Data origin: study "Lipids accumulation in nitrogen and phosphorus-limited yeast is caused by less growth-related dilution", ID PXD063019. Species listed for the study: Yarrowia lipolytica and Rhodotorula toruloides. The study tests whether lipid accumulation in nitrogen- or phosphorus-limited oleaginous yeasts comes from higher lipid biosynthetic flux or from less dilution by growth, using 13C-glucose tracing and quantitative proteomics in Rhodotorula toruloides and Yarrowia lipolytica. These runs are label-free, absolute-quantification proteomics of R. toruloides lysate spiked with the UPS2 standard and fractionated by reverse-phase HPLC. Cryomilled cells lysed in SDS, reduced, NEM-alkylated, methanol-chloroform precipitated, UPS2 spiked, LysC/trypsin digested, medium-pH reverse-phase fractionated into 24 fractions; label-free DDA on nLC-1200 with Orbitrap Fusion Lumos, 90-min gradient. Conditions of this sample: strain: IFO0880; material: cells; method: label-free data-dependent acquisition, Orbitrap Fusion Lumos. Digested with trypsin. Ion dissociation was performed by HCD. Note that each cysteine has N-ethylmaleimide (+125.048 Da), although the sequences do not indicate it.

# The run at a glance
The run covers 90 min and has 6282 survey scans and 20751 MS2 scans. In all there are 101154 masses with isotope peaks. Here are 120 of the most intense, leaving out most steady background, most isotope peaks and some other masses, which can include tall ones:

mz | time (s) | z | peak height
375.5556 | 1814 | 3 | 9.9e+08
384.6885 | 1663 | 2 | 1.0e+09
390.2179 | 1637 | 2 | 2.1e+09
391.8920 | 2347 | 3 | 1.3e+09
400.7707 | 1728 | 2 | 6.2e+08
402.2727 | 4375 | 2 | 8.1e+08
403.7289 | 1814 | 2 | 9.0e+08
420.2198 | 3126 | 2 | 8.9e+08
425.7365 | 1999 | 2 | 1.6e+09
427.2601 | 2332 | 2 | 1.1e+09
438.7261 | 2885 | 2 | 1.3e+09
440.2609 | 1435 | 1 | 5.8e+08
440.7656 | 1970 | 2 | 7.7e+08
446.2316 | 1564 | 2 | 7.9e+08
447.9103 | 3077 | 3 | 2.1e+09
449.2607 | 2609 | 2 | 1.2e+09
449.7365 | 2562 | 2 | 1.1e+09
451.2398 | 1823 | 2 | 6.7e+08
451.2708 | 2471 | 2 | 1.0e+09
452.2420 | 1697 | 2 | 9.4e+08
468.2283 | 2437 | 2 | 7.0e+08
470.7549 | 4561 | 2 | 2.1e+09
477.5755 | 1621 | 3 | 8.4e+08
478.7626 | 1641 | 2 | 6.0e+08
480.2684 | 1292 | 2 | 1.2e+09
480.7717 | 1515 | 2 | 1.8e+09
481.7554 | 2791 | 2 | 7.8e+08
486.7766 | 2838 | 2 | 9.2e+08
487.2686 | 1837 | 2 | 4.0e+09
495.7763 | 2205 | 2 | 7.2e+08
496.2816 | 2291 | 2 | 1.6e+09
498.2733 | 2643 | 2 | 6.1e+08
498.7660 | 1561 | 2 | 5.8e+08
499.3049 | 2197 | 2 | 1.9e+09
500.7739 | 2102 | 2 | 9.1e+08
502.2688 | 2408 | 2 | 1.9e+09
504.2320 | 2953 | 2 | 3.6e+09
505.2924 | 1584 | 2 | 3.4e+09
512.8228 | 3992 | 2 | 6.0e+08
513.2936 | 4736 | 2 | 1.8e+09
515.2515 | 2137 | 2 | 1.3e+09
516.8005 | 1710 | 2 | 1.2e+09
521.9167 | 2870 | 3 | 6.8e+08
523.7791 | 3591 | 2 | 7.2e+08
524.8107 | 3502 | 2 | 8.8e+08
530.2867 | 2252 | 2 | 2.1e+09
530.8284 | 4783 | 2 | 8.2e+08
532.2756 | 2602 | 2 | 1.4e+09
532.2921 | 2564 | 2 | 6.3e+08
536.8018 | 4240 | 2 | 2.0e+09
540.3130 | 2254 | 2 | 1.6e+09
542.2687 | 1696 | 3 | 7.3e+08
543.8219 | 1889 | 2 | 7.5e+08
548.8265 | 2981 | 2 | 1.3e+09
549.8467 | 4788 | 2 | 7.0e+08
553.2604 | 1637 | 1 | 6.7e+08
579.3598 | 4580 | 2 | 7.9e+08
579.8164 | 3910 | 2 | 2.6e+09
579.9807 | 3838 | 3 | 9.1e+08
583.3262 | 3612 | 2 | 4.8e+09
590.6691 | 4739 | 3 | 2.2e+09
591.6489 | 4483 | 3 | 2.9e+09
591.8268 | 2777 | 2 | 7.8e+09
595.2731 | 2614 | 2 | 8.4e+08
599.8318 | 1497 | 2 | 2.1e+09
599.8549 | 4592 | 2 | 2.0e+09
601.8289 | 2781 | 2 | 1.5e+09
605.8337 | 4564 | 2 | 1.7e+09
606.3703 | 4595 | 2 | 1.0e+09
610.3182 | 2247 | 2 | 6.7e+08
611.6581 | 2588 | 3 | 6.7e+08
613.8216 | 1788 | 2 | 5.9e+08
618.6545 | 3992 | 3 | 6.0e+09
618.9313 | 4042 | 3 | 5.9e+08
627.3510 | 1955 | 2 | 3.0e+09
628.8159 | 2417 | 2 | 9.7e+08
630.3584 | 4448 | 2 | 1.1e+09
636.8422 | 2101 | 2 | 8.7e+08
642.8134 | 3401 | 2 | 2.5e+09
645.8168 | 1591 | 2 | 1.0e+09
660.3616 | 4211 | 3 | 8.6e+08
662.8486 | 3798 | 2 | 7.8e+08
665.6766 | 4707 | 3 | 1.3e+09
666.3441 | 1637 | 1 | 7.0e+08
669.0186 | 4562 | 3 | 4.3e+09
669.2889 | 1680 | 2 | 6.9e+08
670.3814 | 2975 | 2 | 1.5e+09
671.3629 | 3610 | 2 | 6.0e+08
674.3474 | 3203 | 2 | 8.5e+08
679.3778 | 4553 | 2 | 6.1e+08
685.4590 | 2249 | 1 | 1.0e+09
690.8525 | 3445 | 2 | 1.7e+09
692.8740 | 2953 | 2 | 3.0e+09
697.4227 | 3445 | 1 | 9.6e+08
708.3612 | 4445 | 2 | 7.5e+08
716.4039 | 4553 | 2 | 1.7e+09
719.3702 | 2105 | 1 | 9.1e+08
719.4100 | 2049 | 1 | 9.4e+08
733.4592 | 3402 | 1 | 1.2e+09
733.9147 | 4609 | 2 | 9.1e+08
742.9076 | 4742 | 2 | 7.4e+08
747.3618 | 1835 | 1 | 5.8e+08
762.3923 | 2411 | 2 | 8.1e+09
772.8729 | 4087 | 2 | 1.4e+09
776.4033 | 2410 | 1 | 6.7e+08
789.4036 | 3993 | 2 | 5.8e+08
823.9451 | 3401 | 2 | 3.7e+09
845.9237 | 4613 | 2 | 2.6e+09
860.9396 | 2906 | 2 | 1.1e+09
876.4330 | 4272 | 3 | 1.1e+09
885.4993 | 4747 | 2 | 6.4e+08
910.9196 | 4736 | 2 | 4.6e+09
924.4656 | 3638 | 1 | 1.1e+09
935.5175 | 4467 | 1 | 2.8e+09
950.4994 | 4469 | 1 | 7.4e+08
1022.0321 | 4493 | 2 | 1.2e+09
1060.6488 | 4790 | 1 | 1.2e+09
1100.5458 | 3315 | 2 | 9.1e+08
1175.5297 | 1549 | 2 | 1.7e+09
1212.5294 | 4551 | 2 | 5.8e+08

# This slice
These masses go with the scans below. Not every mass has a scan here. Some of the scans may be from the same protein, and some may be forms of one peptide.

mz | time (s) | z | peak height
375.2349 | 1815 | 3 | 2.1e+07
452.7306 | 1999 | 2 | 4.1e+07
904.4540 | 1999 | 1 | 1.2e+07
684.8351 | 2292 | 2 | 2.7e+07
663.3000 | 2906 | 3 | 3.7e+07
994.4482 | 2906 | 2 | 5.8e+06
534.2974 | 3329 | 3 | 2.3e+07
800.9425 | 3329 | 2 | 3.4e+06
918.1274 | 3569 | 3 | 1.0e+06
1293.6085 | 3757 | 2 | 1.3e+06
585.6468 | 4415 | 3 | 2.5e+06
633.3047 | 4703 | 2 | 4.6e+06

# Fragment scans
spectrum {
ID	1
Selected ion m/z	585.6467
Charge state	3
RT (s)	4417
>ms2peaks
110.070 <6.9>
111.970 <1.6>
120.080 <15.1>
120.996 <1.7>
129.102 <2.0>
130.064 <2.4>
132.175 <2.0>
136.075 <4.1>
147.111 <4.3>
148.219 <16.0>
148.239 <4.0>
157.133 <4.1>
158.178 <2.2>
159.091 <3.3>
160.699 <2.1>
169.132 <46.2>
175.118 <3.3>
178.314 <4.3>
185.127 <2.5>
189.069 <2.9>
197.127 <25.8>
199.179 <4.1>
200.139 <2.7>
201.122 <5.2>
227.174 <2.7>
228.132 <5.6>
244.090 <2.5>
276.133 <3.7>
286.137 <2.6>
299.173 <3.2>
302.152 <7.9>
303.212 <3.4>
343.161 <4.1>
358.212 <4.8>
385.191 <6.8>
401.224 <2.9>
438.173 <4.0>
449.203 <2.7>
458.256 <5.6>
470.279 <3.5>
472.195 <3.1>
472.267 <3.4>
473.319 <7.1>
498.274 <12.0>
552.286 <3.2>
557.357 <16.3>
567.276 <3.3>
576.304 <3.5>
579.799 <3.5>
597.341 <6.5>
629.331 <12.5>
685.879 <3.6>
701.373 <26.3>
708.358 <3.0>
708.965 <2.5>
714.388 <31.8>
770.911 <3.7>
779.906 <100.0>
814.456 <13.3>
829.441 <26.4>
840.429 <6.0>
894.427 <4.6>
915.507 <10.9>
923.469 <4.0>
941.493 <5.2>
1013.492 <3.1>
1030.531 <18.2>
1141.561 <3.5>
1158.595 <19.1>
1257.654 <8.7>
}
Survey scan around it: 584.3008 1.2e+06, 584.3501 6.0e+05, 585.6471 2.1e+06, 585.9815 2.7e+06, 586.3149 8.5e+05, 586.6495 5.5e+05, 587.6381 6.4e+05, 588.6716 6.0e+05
Best match: PVMGIVQDTLCGIRK - 99%
Fragment matches:
- 147.111: y1
- 303.212: y2
- 473.319: y4
- 701.373: y5
- 814.456: y6
- 915.507: y7
- 458.256: y7²⁺
- 1030.531: y8
- 1158.595: y9
- 579.799: y9²⁺
- 1257.654: y10
- 629.331: y10²⁺
- 685.879: y11²⁺
- 714.388: y12²⁺
- 779.906: y13²⁺
- 829.441: y14²⁺
- 197.127: b2
- 385.191: b4
- 498.274: b5
- 597.341: b6
- 840.429: b8
- 129.102: y1-H2O
- 200.139: y3-NH3²⁺
- 1013.492: y8-NH3
- 1141.561: y9-NH3
- 770.911: y13-H2O²⁺
- 923.469: b9-H2O
- 169.132: a2
- 470.279: a5
- 189.069: int(MG)
- 228.132: int(VQ)
- 302.152: int(MGI)
- 343.161: int(VQD)
- 401.224: int(VMGI)

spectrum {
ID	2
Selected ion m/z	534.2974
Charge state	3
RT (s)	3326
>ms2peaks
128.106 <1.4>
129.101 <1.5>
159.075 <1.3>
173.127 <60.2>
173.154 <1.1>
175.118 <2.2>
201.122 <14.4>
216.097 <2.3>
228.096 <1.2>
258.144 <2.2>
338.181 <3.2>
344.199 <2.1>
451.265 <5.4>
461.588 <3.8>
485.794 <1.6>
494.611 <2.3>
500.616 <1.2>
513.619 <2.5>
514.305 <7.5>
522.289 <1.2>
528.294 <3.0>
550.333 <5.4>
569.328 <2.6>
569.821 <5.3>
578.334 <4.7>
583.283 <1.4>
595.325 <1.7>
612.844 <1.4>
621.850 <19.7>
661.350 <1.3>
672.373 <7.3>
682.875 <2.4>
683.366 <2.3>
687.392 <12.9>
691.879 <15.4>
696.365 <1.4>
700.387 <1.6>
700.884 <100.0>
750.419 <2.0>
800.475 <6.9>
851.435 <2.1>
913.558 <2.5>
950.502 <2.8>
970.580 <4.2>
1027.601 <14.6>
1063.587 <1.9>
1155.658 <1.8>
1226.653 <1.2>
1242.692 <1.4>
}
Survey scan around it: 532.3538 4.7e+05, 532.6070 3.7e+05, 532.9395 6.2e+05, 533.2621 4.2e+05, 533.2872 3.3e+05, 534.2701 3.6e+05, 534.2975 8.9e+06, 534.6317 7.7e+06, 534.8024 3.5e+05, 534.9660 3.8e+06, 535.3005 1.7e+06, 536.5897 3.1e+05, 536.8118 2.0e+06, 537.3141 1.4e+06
Best match: TVGTSQGGLIHVIYR - 99%
Fragment matches:
- 175.118: y1
- 338.181: y2
- 451.265: y3
- 550.333: y4
- 687.392: y5
- 344.199: y5²⁺
- 800.475: y6
- 913.558: y7
- 970.580: y8
- 485.794: y8²⁺
- 1027.601: y9
- 514.305: y9²⁺
- 1155.658: y10
- 578.334: y10²⁺
- 1242.692: y11
- 621.850: y11²⁺
- 672.373: y12²⁺
- 700.884: y13²⁺
- 750.419: y14²⁺
- 500.616: y14³⁺
- 201.122: b2
- 258.144: b3
- 569.821: y10-NH3²⁺
- 612.844: y11-H2O²⁺
- 691.879: y13-H2O²⁺
- 173.127: a2
- 528.294: prec-H2O³⁺
- 159.075: int(GT)
- 216.097: int(SQ)

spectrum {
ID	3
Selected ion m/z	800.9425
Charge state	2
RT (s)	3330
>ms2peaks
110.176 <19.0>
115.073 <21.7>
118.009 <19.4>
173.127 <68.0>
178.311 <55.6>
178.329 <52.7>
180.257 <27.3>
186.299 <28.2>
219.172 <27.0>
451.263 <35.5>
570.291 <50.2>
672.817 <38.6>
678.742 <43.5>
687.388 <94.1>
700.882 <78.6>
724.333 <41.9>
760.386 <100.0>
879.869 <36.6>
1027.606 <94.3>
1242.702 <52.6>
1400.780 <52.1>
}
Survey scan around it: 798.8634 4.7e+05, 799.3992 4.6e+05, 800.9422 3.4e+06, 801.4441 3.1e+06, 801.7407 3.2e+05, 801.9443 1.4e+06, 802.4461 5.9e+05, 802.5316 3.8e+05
Same neutral mass as scan 2, in a different charge state and at about the same time. Recurring here: scan 2's y3, y5, y9, y11 and y13²⁺.
Best match: TVGTSQGGLIHVIYR - 90%
Fragment matches:
- 451.263: y3
- 687.388: y5
- 1027.606: y9
- 1242.702: y11
- 1400.780: y13
- 700.882: y13²⁺
- 173.127: a2

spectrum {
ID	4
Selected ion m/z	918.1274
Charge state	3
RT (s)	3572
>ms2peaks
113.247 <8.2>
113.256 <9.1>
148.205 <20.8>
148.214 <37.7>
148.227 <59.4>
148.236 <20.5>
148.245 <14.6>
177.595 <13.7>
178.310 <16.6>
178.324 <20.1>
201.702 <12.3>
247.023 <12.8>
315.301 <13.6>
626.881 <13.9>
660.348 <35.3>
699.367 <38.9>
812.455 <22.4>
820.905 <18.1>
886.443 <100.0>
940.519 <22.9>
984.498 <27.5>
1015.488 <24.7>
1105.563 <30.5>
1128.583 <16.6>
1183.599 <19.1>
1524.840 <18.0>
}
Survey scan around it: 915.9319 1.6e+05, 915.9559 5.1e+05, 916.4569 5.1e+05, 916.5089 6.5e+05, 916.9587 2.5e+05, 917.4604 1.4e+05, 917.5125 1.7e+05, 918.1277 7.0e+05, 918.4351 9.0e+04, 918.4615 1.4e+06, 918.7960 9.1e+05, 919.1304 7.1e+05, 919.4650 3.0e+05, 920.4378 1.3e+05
Best match: REVSNIIQQAQNDQLEPEPGMTVR - 90%
Fragment matches:
- 660.348: y6
- 886.443: y8
- 1015.488: y9
- 1128.583: y10
- 699.367: b6
- 812.455: b7
- 940.519: b8

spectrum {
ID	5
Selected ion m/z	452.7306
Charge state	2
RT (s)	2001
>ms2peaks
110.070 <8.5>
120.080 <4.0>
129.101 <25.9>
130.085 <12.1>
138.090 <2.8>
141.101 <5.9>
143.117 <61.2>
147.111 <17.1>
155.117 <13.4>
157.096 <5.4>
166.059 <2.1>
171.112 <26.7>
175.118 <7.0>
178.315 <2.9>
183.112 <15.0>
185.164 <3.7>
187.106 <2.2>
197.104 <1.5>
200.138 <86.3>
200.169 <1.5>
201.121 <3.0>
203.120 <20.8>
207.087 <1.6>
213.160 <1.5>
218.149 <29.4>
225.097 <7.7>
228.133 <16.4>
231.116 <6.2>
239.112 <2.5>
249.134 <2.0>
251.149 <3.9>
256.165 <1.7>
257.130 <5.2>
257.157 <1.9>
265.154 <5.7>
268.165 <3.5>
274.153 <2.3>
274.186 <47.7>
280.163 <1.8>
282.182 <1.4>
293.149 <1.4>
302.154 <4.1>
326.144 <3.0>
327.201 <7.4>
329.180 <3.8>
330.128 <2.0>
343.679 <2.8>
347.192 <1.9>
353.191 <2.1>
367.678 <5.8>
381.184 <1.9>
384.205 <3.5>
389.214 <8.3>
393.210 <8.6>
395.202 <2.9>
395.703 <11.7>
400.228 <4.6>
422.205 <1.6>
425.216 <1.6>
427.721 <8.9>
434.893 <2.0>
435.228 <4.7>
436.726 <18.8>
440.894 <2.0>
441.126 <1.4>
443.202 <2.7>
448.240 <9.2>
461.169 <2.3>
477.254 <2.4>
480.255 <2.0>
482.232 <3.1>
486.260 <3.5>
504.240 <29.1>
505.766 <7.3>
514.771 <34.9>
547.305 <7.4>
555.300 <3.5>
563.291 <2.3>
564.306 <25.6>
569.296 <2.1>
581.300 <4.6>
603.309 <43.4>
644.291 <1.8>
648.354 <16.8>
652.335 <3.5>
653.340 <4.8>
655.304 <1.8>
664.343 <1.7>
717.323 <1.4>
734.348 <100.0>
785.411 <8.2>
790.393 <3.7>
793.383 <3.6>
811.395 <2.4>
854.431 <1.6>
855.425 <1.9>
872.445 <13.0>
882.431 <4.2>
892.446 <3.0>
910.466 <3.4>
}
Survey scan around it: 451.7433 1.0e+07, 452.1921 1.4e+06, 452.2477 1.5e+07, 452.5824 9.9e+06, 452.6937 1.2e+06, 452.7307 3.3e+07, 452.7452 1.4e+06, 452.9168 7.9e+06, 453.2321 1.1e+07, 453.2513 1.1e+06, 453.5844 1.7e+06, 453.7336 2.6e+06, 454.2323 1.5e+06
Best match: AVMVDDVR - 99%
Fragment matches:
- 175.118: y1
- 274.186: y2
- 389.214: y3
- 504.240: y4
- 603.309: y5
- 734.348: y6
- 367.678: y6²⁺
- 171.112: b2
- 302.154: b3
- 257.157: y2-NH3
- 293.149: y5-H2O²⁺
- 717.323: y6-NH3
- 143.117: a2
- 330.128: int(VDD)
- 461.169: int(MVDD)

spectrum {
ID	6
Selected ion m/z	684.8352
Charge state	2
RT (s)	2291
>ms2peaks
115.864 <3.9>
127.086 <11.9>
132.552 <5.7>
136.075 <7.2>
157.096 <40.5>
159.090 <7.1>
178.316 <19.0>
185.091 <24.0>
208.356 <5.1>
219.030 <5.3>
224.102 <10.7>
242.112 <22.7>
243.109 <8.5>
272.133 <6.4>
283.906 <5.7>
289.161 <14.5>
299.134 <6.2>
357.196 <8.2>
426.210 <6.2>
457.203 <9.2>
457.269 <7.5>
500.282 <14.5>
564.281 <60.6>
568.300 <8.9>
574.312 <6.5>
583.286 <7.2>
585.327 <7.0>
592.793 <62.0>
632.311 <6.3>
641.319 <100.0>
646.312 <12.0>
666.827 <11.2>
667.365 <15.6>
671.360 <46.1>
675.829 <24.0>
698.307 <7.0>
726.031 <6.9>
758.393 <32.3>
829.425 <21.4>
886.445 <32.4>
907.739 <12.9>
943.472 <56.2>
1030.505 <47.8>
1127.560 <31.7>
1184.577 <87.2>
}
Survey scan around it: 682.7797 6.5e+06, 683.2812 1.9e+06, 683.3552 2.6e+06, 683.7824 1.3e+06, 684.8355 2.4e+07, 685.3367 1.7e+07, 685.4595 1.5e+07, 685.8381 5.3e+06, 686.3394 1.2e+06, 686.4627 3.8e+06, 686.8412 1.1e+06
Best match: SPGPSGGASPWVNR - 99%
Fragment matches:
- 289.161: y2
- 574.312: y4
- 671.360: y5
- 758.393: y6
- 829.425: y7
- 886.445: y8
- 943.472: y9
- 1030.505: y10
- 1127.560: y11
- 564.281: y11²⁺
- 1184.577: y12
- 592.793: y12²⁺
- 641.319: y13²⁺
- 185.091: b2
- 242.112: b3
- 698.307: b9
- 272.133: y2-NH3
- 632.311: y13-H2O²⁺
- 224.102: b3-H2O
- 157.096: a2
- 675.829: prec-H2O²⁺
- 299.134: int(GPSG)
- 457.203: int(PSGGAS)
- 159.090: W immonium

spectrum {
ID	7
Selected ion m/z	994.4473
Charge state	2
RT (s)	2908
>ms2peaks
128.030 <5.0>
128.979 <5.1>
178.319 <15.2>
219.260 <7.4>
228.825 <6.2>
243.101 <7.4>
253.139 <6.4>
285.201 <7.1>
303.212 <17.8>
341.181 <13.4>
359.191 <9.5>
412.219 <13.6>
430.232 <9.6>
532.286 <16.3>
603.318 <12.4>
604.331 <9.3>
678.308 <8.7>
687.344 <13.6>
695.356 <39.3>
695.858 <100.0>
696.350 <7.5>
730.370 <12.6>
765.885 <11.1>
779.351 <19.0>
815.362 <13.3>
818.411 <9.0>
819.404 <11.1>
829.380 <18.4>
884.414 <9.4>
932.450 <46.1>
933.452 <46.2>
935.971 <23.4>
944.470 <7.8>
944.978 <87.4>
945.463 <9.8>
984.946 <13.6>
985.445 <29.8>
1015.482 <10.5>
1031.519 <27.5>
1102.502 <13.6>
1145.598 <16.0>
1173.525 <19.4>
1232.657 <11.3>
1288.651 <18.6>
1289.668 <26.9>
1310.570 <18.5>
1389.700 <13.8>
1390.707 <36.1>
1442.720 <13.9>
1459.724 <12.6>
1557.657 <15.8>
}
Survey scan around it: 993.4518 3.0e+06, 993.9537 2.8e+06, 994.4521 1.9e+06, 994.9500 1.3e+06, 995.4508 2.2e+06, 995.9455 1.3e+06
Best match: GGTFTDVHASWPQENGER - 60%; or another sequence or form - 40%
Fragment matches:
- 829.380: y7
- 1102.502: y9
- 1173.525: y10
- 1310.570: y11
- 678.308: b7
- 815.362: b8
- 985.445: prec-H2O²⁺

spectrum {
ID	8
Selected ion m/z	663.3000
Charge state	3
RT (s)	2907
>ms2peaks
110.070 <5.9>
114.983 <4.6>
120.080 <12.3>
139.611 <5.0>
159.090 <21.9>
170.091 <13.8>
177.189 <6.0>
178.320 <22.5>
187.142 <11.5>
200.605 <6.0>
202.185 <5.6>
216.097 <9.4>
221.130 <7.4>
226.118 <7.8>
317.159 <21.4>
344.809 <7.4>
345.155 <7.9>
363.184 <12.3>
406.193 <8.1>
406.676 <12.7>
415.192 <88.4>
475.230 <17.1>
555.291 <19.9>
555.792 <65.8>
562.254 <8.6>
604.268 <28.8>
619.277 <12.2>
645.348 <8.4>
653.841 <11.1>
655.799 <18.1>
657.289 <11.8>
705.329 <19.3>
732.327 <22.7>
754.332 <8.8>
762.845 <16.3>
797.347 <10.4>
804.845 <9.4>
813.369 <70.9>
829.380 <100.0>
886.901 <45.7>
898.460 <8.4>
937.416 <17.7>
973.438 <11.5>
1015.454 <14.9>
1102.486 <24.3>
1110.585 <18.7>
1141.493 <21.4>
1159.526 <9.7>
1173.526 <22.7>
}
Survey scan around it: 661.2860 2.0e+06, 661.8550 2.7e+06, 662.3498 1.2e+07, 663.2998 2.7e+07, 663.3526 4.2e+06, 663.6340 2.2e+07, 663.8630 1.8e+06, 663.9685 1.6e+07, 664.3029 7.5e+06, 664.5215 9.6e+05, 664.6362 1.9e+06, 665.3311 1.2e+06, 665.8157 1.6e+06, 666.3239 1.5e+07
Best match: GGTFTDVHASWPQENGER - 99%
Fragment matches:
- 475.230: y4
- 604.268: y5
- 732.327: y6
- 829.380: y7
- 415.192: y7²⁺
- 1015.454: y8
- 1102.486: y9
- 1173.526: y10
- 655.799: y11²⁺
- 705.329: y12²⁺
- 762.845: y13²⁺
- 813.369: y14²⁺
- 886.901: y15²⁺
- 937.416: y16²⁺
- 216.097: b3
- 973.438: b10
- 1159.526: b11
- 406.193: y7-H2O²⁺
- 406.676: y7-NH3²⁺
- 754.332: y13-NH3²⁺
- 804.845: y14-NH3²⁺
- 345.155: b4-H2O
- 797.347: b8-H2O
- 1141.493: b11-H2O
- 657.289: prec-H2O³⁺
- 226.118: int(PQ)
- 110.070: H immonium
- 120.080: F immonium
- 159.090: W immonium

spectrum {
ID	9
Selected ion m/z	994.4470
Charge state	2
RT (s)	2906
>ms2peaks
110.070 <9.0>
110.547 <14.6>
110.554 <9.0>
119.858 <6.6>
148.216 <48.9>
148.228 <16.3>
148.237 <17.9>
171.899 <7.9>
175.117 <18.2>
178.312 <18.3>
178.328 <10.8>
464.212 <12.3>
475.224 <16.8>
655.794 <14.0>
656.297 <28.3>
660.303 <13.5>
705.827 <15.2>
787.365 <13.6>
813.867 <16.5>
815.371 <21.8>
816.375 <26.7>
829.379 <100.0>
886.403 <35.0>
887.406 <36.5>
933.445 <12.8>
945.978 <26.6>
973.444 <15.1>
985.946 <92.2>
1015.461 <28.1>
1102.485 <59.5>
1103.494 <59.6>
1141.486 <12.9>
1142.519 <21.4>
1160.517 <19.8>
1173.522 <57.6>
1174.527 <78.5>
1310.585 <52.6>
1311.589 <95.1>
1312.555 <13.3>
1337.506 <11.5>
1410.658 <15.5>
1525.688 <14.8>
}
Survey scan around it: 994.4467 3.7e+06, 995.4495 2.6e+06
The same neutral mass as scan 8, in a different charge state and at about the same time. The peaks in common include scan 8's b10, y4, y7, y8, y9, y10 and y11²⁺.
Best match: GGTFTDVHASWPQENGER - 90%
Fragment matches:
- 175.117: y1
- 475.224: y4
- 829.379: y7
- 1015.461: y8
- 1102.485: y9
- 1173.522: y10
- 1310.585: y11
- 655.794: y11²⁺
- 464.212: b5
- 815.371: b8
- 886.403: b9
- 973.444: b10
- 660.303: b7-H2O
- 1141.486: b11-H2O
- 985.946: prec-NH3²⁺
- 110.070: H immonium
- 887.406: b9 iso1
- 1103.494: y9 iso1
- 1174.527: y10 iso1

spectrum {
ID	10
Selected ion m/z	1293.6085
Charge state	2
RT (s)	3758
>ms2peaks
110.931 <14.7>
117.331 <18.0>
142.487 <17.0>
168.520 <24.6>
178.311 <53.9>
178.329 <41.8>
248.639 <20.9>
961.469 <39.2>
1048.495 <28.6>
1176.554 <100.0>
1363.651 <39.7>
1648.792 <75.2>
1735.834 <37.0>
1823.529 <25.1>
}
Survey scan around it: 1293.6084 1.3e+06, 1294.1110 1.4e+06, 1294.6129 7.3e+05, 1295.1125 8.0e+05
Best match: FSPTSPAYSPTSPAFSPASPSYSPR - 90%
Fragment matches:
- 961.469: y9
- 1048.495: y10
- 1363.651: y13
- 1648.792: y16
- 1735.834: y17
- 1176.554: y23²⁺

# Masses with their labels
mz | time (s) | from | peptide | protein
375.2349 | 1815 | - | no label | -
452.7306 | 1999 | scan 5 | AVMVDDVR | 5-oxoprolinase (A0A2T0A2F7)
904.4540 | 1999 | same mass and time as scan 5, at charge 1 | AVMVDDVR | 5-oxoprolinase (A0A2T0A2F7)
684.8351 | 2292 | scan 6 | SPGPSGGASPWVNR | DNA-directed RNA polymerase subunit (A0A0K3CFM9)
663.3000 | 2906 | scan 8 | GGTFTDVHASWPQENGER | 5-oxoprolinase (A0A2T0A2F7)
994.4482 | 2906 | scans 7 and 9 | GGTFTDVHASWPQENGER | 5-oxoprolinase (A0A2T0A2F7)
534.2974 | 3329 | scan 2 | TVGTSQGGLIHVIYR | DNA-directed RNA polymerase subunit (A0A0K3CFM9)
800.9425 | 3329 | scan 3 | TVGTSQGGLIHVIYR | DNA-directed RNA polymerase subunit (A0A0K3CFM9)
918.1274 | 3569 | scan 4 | REVSNIIQQAQNDQLEPEPGMTVR | DNA-directed RNA polymerase subunit (A0A0K3CFM9)
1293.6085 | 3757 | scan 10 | FSPTSPAYSPTSPAFSPASPSYSPR | DNA-directed RNA polymerase subunit (A0A0K3CFM9)
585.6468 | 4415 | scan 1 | PVMGIVQDTLCGIRK | DNA-directed RNA polymerase subunit (A0A0K3CFM9)
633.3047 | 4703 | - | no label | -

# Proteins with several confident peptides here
- Scans 1, 2, 3, 4, 6 and 10: 5 peptides of DNA-directed RNA polymerase subunit (FGENESH: predicted gene_6.88, A0A0K3CFM9). These scans cover residues 531-545, 633-647, 700-723, 1593-1606 and 1712-1736 of its 1766 residues.
- Scans 5, 8 and 9: 2 peptides of 5-oxoprolinase (AAT19DRAFT_9537, A0A2T0A2F7). These scans cover residues 22-39 and 657-664 of its 761 residues. Scan 7 may belong here too.